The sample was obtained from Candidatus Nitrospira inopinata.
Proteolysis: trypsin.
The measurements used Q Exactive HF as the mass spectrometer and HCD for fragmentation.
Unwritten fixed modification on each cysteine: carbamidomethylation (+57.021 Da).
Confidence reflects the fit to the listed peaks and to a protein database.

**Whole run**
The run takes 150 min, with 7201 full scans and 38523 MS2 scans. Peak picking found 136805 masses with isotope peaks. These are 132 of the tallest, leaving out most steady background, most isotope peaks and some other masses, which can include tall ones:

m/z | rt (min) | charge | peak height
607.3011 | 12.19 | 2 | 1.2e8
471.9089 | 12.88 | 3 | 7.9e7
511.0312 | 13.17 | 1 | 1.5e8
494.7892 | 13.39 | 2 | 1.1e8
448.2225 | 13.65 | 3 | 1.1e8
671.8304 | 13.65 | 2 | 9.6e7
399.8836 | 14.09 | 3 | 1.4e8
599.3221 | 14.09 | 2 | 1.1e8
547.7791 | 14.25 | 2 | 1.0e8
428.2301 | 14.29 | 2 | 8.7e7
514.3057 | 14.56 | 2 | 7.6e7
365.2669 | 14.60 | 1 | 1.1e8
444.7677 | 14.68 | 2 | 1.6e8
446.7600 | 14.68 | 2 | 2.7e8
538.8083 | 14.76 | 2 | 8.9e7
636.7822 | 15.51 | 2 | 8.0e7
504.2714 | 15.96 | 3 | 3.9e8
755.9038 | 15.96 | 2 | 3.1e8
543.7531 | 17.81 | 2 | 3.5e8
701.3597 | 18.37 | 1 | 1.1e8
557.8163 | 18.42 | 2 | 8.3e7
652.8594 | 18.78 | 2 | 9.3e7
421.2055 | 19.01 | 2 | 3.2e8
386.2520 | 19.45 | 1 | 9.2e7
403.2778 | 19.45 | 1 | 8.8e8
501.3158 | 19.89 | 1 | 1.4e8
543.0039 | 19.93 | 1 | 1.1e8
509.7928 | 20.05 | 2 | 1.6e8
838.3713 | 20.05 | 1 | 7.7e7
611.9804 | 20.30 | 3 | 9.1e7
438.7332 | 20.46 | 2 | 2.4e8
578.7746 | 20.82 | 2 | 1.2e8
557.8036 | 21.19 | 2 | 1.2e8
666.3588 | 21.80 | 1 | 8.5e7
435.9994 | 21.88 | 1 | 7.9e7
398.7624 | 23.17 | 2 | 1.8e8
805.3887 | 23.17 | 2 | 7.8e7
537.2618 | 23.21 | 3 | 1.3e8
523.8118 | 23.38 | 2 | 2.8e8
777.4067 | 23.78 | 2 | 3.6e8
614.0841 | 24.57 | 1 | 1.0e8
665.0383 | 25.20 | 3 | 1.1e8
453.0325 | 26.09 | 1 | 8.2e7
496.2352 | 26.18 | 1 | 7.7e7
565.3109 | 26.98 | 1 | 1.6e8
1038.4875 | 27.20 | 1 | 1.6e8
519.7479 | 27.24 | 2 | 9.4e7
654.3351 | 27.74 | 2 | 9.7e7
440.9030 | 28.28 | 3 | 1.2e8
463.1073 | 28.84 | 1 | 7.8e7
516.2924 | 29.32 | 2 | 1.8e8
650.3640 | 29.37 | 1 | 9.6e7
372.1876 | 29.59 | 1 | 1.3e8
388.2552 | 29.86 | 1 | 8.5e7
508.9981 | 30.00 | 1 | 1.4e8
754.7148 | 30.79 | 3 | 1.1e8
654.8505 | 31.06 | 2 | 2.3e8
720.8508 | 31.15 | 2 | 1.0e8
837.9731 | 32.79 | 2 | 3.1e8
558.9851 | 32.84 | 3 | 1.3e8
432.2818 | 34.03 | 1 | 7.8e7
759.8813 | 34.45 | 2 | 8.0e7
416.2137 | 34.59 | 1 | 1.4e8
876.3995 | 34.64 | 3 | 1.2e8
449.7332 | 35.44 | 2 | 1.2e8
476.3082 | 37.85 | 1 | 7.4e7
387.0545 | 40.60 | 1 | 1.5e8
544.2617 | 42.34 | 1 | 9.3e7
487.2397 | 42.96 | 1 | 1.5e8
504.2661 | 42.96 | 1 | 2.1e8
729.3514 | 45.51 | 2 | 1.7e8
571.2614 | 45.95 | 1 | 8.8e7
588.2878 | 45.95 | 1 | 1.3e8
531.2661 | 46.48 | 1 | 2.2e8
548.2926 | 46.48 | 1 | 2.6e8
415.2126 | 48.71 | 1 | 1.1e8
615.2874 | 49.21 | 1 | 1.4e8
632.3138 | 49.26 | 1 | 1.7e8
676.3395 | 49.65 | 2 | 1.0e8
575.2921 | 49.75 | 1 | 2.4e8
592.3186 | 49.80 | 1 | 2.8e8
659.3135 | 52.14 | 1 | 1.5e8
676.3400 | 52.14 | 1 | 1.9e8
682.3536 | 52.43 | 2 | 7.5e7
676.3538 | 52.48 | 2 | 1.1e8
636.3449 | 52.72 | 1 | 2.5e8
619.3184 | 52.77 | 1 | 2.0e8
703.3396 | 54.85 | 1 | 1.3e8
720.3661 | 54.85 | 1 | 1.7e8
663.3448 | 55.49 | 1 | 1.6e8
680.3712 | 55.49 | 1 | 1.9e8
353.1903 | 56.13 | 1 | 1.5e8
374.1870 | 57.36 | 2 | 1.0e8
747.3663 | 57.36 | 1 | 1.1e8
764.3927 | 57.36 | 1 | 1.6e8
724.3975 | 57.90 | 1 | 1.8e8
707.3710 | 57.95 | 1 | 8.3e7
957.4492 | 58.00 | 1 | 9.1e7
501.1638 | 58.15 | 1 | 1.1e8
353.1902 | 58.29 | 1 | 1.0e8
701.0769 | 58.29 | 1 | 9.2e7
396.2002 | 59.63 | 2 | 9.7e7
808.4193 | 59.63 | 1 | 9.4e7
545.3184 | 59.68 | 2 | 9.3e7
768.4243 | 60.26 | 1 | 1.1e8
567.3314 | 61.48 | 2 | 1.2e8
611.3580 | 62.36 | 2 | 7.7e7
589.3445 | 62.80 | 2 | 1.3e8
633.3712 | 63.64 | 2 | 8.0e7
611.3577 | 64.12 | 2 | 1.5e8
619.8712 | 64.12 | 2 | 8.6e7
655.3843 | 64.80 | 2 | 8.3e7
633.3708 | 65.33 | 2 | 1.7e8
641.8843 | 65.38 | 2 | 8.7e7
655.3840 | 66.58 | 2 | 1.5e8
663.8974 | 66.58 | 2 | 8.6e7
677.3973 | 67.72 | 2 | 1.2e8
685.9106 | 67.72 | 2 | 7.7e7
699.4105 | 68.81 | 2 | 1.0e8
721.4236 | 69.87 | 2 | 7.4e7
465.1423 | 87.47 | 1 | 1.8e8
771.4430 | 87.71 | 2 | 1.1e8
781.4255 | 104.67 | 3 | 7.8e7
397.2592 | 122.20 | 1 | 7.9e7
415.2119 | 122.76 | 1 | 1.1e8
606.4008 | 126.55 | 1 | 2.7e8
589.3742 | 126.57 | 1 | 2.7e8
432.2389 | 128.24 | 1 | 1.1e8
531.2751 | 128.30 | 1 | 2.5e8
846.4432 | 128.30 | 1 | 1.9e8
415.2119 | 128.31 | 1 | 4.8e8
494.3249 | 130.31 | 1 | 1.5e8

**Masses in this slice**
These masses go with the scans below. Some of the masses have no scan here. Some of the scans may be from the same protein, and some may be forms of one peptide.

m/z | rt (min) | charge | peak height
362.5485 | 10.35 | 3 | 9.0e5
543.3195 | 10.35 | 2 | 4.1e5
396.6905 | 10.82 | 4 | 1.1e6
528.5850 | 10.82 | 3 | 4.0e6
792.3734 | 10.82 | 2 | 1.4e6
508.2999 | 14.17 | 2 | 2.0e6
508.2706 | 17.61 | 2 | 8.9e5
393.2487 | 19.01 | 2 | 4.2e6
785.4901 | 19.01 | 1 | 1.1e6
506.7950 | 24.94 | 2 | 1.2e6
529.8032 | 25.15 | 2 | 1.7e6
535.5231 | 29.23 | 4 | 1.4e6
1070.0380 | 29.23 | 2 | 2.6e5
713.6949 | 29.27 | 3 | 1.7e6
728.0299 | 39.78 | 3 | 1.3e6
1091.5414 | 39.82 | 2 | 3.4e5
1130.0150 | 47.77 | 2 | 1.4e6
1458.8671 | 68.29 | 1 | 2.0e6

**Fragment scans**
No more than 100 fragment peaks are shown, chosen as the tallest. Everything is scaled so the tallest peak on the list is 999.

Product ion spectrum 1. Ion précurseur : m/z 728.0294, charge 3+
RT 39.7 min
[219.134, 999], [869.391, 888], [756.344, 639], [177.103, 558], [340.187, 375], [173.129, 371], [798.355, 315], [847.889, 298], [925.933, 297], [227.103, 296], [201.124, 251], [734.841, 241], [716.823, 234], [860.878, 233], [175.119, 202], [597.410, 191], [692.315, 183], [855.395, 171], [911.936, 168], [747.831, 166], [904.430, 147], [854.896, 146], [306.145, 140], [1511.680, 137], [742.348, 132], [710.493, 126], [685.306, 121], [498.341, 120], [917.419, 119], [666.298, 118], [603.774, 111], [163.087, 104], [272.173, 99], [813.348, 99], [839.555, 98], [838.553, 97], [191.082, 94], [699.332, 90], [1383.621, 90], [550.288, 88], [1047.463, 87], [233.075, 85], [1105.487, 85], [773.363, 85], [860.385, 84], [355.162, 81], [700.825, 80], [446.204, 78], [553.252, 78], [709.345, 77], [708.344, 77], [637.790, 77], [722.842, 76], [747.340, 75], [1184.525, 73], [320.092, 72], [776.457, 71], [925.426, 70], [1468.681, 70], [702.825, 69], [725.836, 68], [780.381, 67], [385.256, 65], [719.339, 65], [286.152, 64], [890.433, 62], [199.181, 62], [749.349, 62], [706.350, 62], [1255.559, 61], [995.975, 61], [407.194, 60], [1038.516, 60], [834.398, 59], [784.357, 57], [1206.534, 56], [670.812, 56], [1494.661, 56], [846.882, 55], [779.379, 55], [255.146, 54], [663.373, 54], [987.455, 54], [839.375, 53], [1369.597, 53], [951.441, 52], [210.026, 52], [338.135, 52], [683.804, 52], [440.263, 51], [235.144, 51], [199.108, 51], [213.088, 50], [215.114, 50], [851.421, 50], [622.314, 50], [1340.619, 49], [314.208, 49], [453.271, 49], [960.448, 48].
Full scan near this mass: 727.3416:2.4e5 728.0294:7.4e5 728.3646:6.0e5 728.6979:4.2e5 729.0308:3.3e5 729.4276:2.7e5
Peptide call: (carb)-VYTGPDHPHHAQQPELISL
Assignment confidence: probable
Identified fragments: 219.134 = y2 | 306.145 = b2 | 407.194 = b3 | 813.348 = b7 | 1047.463 = b9 | 1184.525 = b10 | 1255.559 = b11 | 1383.621 = b12 | 692.315 = b12 2+ | 1511.680 = b13 | 756.344 = b13 2+ | 869.391 = b15 2+ | 925.933 = b16 2+ | 201.124 = y2-H2O | 314.208 = y3-H2O | 851.421 = y15-NH3 2+ | 446.204 = b4-H2O | 683.804 = b12-NH3 2+ | 1494.661 = b13-NH3 | 747.340 = b13-H2O 2+ | 747.831 = b13-NH3 2+ | 860.385 = b15-H2O 2+ | 860.878 = b15-NH3 2+ | 917.419 = b16-NH3 2+ | 340.187 = int. PEL | 355.162 = int. QPE | 453.271 = int. PELI | 699.332 = int. PHHAQQ

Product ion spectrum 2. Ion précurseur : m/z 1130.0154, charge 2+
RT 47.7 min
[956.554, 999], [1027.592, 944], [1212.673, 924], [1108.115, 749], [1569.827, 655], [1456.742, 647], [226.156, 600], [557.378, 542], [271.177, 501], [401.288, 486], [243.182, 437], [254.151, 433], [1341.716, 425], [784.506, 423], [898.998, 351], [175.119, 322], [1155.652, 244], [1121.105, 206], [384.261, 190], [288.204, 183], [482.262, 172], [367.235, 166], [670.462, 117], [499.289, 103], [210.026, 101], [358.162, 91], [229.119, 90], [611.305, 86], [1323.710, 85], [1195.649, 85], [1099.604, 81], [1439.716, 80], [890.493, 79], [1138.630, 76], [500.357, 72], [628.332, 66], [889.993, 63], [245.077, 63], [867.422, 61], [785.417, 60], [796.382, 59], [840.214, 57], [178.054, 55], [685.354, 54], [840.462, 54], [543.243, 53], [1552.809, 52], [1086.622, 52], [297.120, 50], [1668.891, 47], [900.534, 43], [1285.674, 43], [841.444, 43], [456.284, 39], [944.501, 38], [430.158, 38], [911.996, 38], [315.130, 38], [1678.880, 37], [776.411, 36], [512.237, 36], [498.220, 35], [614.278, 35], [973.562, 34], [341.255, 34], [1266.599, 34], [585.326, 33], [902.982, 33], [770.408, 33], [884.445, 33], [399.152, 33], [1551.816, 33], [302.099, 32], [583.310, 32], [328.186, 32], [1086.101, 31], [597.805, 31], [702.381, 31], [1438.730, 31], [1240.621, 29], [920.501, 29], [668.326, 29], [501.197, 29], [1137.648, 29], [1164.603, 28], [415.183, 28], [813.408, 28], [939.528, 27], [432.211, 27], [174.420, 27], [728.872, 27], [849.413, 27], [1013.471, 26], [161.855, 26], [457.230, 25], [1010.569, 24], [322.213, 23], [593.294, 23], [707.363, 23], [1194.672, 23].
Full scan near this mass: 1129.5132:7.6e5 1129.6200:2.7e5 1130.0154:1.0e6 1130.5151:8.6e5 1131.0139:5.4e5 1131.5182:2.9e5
Peptide call: unassigned

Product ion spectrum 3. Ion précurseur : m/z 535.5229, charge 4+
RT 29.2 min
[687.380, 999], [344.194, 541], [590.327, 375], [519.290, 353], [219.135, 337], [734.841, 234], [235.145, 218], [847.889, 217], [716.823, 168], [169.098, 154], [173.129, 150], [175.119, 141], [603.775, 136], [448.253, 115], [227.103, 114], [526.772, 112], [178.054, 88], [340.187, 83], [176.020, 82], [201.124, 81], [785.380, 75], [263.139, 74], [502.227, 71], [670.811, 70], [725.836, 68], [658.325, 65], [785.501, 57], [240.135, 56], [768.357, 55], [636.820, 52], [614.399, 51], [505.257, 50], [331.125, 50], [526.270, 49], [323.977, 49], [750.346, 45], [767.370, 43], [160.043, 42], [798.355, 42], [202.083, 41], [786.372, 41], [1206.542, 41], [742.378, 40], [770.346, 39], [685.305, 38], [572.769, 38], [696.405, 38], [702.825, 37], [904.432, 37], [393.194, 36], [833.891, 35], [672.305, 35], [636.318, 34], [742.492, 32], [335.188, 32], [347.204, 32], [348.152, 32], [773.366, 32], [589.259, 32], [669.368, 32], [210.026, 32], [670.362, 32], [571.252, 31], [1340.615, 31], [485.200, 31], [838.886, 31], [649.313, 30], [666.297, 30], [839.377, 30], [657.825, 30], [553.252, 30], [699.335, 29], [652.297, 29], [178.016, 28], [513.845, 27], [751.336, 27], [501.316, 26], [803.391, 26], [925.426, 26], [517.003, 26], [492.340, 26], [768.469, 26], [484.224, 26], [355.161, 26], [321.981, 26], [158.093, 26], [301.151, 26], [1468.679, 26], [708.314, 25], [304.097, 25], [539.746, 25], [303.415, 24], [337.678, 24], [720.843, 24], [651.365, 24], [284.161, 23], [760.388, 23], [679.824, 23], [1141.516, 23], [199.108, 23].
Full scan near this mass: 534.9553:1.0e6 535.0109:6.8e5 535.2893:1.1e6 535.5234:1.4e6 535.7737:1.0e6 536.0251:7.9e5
Compared with scan 1, the neutral mass is about 43.00 Da lighter. Recurring here: that scan's y2. Moved by the same mass, divided by the ion's charge: scan 1's b2 to 263.139, b7 to 770.346, b10 to 1141.516, b12 to 1340.615, b12 2+ to 670.811.
Peptide call: VYTGPDHPHHAQQPELISL
Assignment confidence: probable
Identified fragments: 219.135 = y2 | 263.139 = b2 | 770.346 = b7 | 1141.516 = b10 | 1340.615 = b12 | 670.811 = b12 2+ | 1468.679 = b13 | 734.841 = b13 2+ | 847.889 = b15 2+ | 904.432 = b16 2+ | 201.124 = y2-H2O | 725.836 = b13-H2O 2+ | 838.886 = b15-H2O 2+ | 839.377 = b15-NH3 2+ | 235.145 = a2 | 340.187 = int. PEL | 355.161 = int. QPE | 699.335 = int. PHHAQQ

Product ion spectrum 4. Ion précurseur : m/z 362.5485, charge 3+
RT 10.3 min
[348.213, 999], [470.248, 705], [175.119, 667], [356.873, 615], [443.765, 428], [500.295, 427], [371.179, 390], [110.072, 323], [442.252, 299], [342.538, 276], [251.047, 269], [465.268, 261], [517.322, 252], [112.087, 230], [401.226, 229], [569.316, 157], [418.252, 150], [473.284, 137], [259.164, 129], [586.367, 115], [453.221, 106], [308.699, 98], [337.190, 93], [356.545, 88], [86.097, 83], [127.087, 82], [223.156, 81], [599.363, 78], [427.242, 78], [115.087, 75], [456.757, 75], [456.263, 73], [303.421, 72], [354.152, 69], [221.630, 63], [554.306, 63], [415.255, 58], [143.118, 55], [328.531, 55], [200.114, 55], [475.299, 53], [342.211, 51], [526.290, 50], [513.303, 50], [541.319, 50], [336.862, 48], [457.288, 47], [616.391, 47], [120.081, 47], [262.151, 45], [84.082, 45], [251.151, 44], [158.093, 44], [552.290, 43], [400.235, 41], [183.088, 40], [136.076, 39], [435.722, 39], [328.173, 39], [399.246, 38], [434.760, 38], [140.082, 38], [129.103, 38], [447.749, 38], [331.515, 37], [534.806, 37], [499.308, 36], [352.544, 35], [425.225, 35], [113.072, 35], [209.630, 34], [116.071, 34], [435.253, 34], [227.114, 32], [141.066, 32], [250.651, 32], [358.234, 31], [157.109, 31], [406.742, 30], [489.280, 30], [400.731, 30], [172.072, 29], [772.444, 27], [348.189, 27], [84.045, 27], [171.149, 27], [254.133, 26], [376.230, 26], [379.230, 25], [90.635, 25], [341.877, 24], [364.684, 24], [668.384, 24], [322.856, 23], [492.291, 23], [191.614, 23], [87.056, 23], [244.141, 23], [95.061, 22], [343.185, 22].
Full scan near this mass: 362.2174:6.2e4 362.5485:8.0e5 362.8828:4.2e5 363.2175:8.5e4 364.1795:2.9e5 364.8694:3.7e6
Peptide call: (carb)-RGNVVVSRR
Assignment confidence: probable
Identified fragments: 175.119 = y1 | 418.252 = y3 | 209.630 = y3 2+ | 517.322 = y4 | 259.164 = y4 2+ | 616.391 = y5 | 308.699 = y5 2+ | 358.234 = y6 2+ | 415.255 = y7 2+ | 443.765 = y8 2+ | 200.114 = b1 | 371.179 = b3 | 470.248 = b4 | 569.316 = b5 | 668.384 = b6 | 456.263 = b8 2+ | 157.109 = y1-H2O | 158.093 = y1-NH3 | 401.226 = y3-NH3 | 499.308 = y4-H2O | 500.295 = y4-NH3 | 250.651 = y4-NH3 2+ | 599.363 = y5-NH3 | 406.742 = y7-NH3 2+ | 434.760 = y8-H2O 2+ | 435.253 = y8-NH3 2+ | 354.152 = b3-NH3 | 453.221 = b4-NH3 | 227.114 = b4-NH3 2+ | 552.290 = b5-NH3 | 447.749 = b8-NH3 2+ | 343.185 = a3 | 442.252 = a4 | 541.319 = a5 | 356.545 = precursor-H2O 3+ | 356.873 = precursor-NH3 3+ | 172.072 = int. GN | 244.141 = int. SR | 87.056 = N immonium | 112.087 = R-NH3 immonium

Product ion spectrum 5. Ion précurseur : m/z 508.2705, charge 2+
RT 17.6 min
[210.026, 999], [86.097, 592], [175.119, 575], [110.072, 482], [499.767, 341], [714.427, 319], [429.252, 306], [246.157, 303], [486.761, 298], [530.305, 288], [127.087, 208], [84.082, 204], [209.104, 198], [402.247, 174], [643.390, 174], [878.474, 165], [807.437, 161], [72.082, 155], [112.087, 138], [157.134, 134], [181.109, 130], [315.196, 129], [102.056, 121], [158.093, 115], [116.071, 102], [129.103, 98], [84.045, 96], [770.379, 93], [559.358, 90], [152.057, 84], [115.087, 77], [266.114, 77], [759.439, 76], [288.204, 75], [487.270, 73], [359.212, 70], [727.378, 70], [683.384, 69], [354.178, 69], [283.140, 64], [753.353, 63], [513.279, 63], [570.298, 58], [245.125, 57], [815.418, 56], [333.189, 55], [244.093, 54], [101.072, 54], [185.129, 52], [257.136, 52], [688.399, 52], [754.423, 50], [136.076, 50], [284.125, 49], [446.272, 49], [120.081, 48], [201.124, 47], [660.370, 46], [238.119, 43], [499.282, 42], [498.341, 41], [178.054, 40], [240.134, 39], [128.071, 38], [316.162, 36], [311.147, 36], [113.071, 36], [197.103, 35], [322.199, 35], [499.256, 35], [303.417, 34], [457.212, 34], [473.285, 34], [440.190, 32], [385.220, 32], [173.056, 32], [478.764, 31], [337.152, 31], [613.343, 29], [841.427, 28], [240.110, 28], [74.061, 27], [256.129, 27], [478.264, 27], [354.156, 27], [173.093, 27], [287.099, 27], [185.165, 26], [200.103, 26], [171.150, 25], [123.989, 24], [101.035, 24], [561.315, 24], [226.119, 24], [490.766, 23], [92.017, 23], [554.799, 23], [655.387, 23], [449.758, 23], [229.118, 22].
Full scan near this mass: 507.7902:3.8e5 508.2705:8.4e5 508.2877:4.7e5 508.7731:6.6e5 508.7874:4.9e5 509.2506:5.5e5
Peptide call: HAYNELLR
Assignment confidence: unlikely
Identified fragments: 175.119 = y1 | 288.204 = y2 | 807.437 = y6 | 878.474 = y7 | 209.104 = b2 | 841.427 = b7 | 158.093 = y1-NH3 | 354.156 = b3-H2O | 181.109 = a2 | 84.045 = E-H2O immonium | 86.097 = L/I immonium | 102.056 = E immonium | 110.072 = H immonium | 112.087 = R-NH3 immonium | 136.076 = Y immonium

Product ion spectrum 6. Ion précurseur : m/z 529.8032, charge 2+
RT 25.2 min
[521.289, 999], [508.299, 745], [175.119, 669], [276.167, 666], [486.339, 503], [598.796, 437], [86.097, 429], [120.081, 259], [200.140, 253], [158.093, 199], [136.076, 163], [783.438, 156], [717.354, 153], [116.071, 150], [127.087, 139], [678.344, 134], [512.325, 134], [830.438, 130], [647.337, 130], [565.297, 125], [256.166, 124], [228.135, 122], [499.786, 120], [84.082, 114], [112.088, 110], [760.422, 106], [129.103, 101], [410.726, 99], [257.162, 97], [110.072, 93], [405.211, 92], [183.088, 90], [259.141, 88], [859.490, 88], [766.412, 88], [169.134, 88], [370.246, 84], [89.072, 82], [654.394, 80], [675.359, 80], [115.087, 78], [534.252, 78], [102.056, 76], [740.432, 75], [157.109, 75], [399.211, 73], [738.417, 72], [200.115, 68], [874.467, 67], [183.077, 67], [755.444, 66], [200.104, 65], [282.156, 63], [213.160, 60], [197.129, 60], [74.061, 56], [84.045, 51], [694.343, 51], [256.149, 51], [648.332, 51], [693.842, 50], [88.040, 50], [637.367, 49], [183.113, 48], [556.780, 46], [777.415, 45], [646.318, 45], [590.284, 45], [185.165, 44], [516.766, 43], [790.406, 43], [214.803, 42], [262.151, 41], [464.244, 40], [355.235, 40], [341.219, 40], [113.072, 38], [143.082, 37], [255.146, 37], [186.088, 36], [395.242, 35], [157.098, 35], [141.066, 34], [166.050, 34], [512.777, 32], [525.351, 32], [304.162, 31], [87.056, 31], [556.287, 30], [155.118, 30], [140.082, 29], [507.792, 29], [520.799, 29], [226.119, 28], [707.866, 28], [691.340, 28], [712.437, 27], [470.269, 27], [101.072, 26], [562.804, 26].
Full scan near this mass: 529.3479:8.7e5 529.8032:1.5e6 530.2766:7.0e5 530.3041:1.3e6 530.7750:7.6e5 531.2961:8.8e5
Peptide call: (carb)-RVLLEETR
Assignment confidence: probable
Identified fragments: 175.119 = y1 | 276.167 = y2 | 405.211 = y3 | 534.252 = y4 | 647.337 = y5 | 760.422 = y6 | 859.490 = y7 | 200.115 = b1 | 525.351 = b4 | 654.394 = b5 | 783.438 = b6 | 157.109 = y1-H2O | 158.093 = y1-NH3 | 259.141 = y2-NH3 | 282.156 = b2-NH3 | 395.242 = b3-NH3 | 637.367 = b5-NH3 | 766.412 = b6-NH3 | 755.444 = a6 | 520.799 = precursor-H2O 2+ | 521.289 = precursor-NH3 2+ | 74.061 = T immonium | 84.045 = E-H2O immonium | 86.097 = L/I immonium | 102.056 = E immonium | 112.088 = R-NH3 immonium

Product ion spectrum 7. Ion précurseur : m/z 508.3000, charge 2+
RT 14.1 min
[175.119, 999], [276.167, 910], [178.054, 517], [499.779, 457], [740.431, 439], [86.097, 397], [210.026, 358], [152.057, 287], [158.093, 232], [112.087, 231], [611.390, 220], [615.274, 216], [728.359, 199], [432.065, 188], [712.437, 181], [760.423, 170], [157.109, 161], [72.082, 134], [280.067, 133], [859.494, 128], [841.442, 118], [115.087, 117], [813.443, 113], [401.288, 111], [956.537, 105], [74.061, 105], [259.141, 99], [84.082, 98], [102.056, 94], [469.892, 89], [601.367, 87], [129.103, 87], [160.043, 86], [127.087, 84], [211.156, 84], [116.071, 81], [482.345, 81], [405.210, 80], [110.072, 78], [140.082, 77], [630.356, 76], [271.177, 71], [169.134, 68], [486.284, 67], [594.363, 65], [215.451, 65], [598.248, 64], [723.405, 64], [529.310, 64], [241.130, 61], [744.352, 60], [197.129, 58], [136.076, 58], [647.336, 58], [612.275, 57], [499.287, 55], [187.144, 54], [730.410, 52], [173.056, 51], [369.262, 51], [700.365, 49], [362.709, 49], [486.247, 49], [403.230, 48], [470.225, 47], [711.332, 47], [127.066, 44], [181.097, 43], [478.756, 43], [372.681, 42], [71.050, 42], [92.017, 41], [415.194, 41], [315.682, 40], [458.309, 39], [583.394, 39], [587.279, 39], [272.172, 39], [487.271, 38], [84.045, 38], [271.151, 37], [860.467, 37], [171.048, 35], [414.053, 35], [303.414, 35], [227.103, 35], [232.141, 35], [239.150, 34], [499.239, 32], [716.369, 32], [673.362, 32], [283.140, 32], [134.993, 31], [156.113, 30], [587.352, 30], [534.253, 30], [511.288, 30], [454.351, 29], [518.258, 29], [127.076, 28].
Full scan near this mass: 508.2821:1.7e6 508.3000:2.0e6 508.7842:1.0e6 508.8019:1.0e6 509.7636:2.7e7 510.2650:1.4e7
Compared with scan 6, the neutral mass is about 43.01 Da lighter. Shared peaks include that scan's y1, y2, y3, y4, y5, y6 and y7. Moved by the same mass: scan 6's b4 to 482.345, b5 to 611.390, b6 to 740.431.
Peptide call: RVLLEETR
Assignment confidence: confident
Identified fragments: 175.119 = y1 | 276.167 = y2 | 405.210 = y3 | 534.253 = y4 | 647.336 = y5 | 760.423 = y6 | 859.494 = y7 | 369.262 = b3 | 482.345 = b4 | 611.390 = b5 | 740.431 = b6 | 157.109 = y1-H2O | 158.093 = y1-NH3 | 259.141 = y2-NH3 | 239.150 = b2-NH3 | 594.363 = b5-NH3 | 723.405 = b6-NH3 | 454.351 = a4 | 583.394 = a5 | 712.437 = a6 | 72.082 = V immonium | 74.061 = T immonium | 84.045 = E-H2O immonium | 86.097 = L/I immonium | 102.056 = E immonium | 112.087 = R-NH3 immonium
Probable second peptide in the scan: REEAELLR (2+), giving 401.288 = y3 | 415.194 = b3 | 601.367 = y5 | 615.274 = b5 | 728.359 = b6 | 730.410 = y6 | 841.442 = b7

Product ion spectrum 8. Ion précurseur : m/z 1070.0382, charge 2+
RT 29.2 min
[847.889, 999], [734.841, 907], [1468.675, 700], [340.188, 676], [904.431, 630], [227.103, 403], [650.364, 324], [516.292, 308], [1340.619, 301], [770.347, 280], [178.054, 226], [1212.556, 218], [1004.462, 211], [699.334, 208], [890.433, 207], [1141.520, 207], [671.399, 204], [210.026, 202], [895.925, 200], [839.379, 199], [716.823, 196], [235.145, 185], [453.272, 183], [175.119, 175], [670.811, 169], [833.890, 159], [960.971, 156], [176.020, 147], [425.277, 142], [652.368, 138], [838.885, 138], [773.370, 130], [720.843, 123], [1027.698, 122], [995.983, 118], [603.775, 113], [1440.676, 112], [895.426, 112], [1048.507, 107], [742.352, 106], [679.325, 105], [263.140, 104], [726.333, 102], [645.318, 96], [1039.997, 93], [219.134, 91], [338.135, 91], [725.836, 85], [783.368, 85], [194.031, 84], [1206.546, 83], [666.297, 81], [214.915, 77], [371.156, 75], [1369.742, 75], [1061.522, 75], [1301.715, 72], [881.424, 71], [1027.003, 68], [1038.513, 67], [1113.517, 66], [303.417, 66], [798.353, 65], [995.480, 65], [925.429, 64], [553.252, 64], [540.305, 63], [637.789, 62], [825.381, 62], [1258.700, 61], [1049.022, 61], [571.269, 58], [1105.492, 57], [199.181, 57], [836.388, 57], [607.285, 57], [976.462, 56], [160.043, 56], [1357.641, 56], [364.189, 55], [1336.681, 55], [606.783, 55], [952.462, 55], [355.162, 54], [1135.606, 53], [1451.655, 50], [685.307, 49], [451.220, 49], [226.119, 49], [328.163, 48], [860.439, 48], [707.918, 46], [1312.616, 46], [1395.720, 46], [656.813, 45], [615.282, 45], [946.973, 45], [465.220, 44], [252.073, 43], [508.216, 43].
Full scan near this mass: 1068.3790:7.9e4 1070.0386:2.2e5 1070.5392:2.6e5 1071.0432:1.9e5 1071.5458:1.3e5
Same neutral mass as scan 3, in a different charge state and at about the same time. Shared peaks include that scan's b10, b12, b12 2+, b13, b13 2+, b15 2+, b16 2+ and y2.
Peptide call: VYTGPDHPHHAQQPELISL
Assignment confidence: confident
Identified fragments: 219.134 = y2 | 671.399 = y6 | 1135.606 = y10 | 263.140 = b2 | 364.189 = b3 | 770.347 = b7 | 1004.462 = b9 | 1141.520 = b10 | 571.269 = b10 2+ | 1212.556 = b11 | 606.783 = b11 2+ | 1340.619 = b12 | 670.811 = b12 2+ | 1468.675 = b13 | 734.841 = b13 2+ | 783.368 = b14 2+ | 847.889 = b15 2+ | 904.431 = b16 2+ | 960.971 = b17 2+ | 615.282 = b6-H2O | 1451.655 = b13-NH3 | 725.836 = b13-H2O 2+ | 726.333 = b13-NH3 2+ | 838.885 = b15-H2O 2+ | 839.379 = b15-NH3 2+ | 895.426 = b16-H2O 2+ | 895.925 = b16-NH3 2+ | 952.462 = b17-NH3 2+ | 995.480 = b18-H2O 2+ | 995.983 = b18-NH3 2+ | 235.145 = a2 | 742.352 = a7 | 976.462 = a9 | 1312.616 = a12 | 1440.676 = a13 | 1061.522 = precursor-NH3 2+ | 226.119 = int. QP | 227.103 = int. PE | 328.163 = int. AQQ | 340.188 = int. PEL | 355.162 = int. QPE | 371.156 = int. TGPD | 453.272 = int. PELI | 465.220 = int. HAQQ | 540.305 = int. PELIS | 699.334 = int. PHHAQQ | 607.285 = b11 2+ isotope

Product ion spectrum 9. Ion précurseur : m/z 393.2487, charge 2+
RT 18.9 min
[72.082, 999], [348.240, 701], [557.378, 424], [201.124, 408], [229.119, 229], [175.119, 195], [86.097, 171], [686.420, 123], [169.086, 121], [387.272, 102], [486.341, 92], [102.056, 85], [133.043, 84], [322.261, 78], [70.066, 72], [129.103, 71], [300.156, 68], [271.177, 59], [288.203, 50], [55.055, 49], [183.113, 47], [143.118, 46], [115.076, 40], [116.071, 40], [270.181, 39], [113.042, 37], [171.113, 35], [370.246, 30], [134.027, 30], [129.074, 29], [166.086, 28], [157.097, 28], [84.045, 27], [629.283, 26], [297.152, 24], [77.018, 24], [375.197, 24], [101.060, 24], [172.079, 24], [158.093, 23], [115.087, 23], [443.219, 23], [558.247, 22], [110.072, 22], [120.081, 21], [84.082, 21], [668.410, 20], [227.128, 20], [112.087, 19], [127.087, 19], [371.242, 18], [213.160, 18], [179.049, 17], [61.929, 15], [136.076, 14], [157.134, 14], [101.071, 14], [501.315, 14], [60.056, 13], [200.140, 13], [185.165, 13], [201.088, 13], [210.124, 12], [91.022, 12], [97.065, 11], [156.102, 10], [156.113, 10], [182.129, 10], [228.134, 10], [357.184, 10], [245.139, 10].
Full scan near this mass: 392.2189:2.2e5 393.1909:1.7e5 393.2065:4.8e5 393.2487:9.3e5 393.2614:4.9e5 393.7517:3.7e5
Peptide call: VEAVVLR
Assignment confidence: confident
Identified fragments: 175.119 = y1 | 288.203 = y2 | 387.272 = y3 | 486.341 = y4 | 557.378 = y5 | 686.420 = y6 | 229.119 = b2 | 300.156 = b3 | 158.093 = y1-NH3 | 271.177 = y2-NH3 | 370.246 = y3-NH3 | 668.410 = y6-H2O | 201.124 = a2 | 143.118 = int. AV-CO | 171.113 = int. AV | 185.165 = int. VL-CO | 201.088 = int. EA | 213.160 = int. VL | 270.181 = int. AVV | 72.082 = V immonium | 84.045 = E-H2O immonium | 86.097 = L/I immonium | 102.056 = E immonium | 112.087 = R-NH3 immonium

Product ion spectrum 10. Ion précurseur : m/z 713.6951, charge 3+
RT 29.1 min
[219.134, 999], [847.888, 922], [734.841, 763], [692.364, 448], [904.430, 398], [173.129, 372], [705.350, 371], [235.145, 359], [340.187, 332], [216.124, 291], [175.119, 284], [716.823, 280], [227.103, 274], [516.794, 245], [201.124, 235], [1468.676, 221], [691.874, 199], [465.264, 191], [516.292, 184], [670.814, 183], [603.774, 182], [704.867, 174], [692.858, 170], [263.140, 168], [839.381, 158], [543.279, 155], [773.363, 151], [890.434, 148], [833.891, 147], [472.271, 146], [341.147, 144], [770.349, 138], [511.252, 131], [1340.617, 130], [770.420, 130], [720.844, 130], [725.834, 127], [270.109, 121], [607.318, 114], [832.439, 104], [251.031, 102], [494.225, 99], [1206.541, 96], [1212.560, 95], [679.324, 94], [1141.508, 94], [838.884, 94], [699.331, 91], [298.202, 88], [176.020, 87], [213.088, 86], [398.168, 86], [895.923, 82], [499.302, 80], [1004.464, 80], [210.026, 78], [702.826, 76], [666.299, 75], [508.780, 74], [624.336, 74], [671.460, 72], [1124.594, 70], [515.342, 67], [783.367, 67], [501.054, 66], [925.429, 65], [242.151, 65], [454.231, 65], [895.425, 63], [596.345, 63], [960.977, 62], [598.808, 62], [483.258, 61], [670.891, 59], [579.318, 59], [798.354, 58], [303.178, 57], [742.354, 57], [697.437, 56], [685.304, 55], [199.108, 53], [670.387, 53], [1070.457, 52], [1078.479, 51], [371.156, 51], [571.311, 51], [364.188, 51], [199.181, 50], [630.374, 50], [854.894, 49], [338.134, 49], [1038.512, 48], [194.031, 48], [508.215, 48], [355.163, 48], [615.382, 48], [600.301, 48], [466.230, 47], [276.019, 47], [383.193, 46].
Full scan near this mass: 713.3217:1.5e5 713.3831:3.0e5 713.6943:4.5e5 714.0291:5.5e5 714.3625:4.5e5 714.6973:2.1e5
Same neutral mass as scan 3, at another charge and at about the same time. Shared peaks include that scan's b7, b12, b12 2+, b13, b13 2+, b15 2+, b16 2+ and y2.
Peptide call: VYTGPDHPHHAQQPELISL
Assignment confidence: confident
Identified fragments: 219.134 = y2 | 263.140 = b2 | 364.188 = b3 | 770.349 = b7 | 1004.464 = b9 | 1212.560 = b11 | 1340.617 = b12 | 670.814 = b12 2+ | 1468.676 = b13 | 734.841 = b13 2+ | 783.367 = b14 2+ | 847.888 = b15 2+ | 904.430 = b16 2+ | 960.977 = b17 2+ | 201.124 = y2-H2O | 725.834 = b13-H2O 2+ | 838.884 = b15-H2O 2+ | 839.381 = b15-NH3 2+ | 895.425 = b16-H2O 2+ | 895.923 = b16-NH3 2+ | 235.145 = a2 | 742.354 = a7 | 270.109 = int. GPD | 340.187 = int. PEL | 355.163 = int. QPE | 371.156 = int. TGPD | 699.331 = int. PHHAQQ

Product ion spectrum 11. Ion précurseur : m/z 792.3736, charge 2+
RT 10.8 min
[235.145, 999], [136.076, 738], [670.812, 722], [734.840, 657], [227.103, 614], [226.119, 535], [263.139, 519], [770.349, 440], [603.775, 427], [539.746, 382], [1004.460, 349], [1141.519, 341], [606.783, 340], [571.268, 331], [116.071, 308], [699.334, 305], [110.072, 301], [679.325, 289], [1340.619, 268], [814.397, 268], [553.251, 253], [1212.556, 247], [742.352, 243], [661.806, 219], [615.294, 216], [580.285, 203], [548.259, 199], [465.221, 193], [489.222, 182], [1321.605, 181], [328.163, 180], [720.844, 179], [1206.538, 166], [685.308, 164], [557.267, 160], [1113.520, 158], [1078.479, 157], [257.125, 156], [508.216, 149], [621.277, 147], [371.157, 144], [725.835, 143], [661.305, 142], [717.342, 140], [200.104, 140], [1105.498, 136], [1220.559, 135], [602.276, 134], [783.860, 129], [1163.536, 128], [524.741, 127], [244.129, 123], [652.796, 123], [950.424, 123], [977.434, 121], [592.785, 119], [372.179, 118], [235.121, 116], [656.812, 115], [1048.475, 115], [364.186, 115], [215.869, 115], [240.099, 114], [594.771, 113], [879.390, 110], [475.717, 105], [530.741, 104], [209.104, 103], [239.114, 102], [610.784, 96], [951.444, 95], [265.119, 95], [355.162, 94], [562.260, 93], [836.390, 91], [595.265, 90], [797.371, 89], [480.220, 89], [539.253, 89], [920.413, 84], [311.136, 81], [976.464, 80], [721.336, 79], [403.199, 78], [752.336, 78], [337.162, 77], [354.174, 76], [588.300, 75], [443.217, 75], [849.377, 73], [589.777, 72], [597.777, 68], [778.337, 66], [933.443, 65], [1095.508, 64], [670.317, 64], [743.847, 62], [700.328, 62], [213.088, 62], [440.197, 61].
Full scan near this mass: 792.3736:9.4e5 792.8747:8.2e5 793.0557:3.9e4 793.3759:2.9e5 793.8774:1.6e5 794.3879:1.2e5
Against scan 8, the neutral mass is about 555.33 Da lighter. Shared peaks include scan 8's b9, b10, b10 2+, b11, b11 2+, b12, b12 2+ and b13 2+. Shifted by that mass: scan 8's y6 to 116.071 (y1 here), y10 to 580.285 (y5 here).
Peptide call: VYTGPDHPHHAQQP
Assignment confidence: confident
Identified fragments: 116.071 = y1 | 244.129 = y2 | 580.285 = y5 | 717.342 = y6 | 814.397 = y7 | 1163.536 = y10 | 1220.559 = y11 | 610.784 = y11 2+ | 1321.605 = y12 | 661.305 = y12 2+ | 263.139 = b2 | 364.186 = b3 | 770.349 = b7 | 1004.460 = b9 | 1141.519 = b10 | 571.268 = b10 2+ | 1212.556 = b11 | 606.783 = b11 2+ | 1340.619 = b12 | 670.812 = b12 2+ | 734.840 = b13 2+ | 226.119 = y2-H2O | 227.103 = y2-NH3 | 355.162 = y3-NH3 | 797.371 = y7-NH3 | 1048.475 = y9-H2O | 524.741 = y9-H2O 2+ | 652.796 = y12-NH3 2+ | 403.199 = b4-H2O | 752.336 = b7-H2O | 562.260 = b10-H2O 2+ | 597.777 = b11-H2O 2+ | 661.806 = b12-H2O 2+ | 725.835 = b13-H2O 2+ | 235.145 = a2 | 742.352 = a7 | 976.464 = a9 | 1113.520 = a10 | 783.860 = precursor-NH3 2+ | 200.104 = int. AQ | 209.104 = int. HA | 213.088 = int. PD | 235.121 = int. HP | 257.125 = int. QQ | 265.119 = int. YT | 328.163 = int. AQQ | 337.162 = int. HAQ | 371.157 = int. TGPD | 372.179 = int. HPH | 443.217 = int. PHHA | 465.221 = int. HAQQ | 699.334 = int. PHHAQQ | 110.072 = H immonium | 136.076 = Y immonium

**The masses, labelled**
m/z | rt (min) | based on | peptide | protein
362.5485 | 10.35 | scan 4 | (carb)-RGNVVVSRR | rpsA
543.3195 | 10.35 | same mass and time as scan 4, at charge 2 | (carb)-RGNVVVSRR | rpsA
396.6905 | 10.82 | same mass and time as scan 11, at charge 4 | VYTGPDHPHHAQQP | rplM
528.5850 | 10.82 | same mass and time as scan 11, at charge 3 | VYTGPDHPHHAQQP | rplM
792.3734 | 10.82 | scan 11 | VYTGPDHPHHAQQP | rplM
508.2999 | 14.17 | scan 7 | RVLLEETR | rpsA
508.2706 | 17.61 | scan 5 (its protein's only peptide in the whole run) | HAYNELLR (only a guess) | SGNH hydrolase-type esterase domain-containing protein (A0A0S4KXZ7), if the peptide is right (rests on one peptide)
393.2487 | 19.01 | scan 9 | VEAVVLR | rpsA
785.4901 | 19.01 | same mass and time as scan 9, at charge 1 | VEAVVLR | rpsA
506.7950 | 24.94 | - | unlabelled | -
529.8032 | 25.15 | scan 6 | (carb)-RVLLEETR | rpsA
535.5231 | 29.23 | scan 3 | VYTGPDHPHHAQQPELISL | rplM
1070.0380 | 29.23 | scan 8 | VYTGPDHPHHAQQPELISL | rplM
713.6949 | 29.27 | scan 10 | VYTGPDHPHHAQQPELISL | rplM
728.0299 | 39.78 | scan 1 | (carb)-VYTGPDHPHHAQQPELISL | rplM
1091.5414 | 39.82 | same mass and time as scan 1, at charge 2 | (carb)-VYTGPDHPHHAQQPELISL | rplM
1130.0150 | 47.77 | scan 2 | unlabelled | -
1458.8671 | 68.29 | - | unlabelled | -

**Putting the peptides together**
- Scans 1, 3, 8, 10 and 11: 2 peptides of Large ribosomal subunit protein uL13 (rplM, A0A0S4KSJ0, Candidatus Nitrospira). These scans cover residues 123-141 of its 141 residues.
- Scans 4, 6, 7 and 9: 3 peptides of Small ribosomal subunit protein bS1 (rpsA, A0A0S4KVA0, Candidatus Nitrospira). These scans cover residues 171-186 and 423-429 of its 569 residues.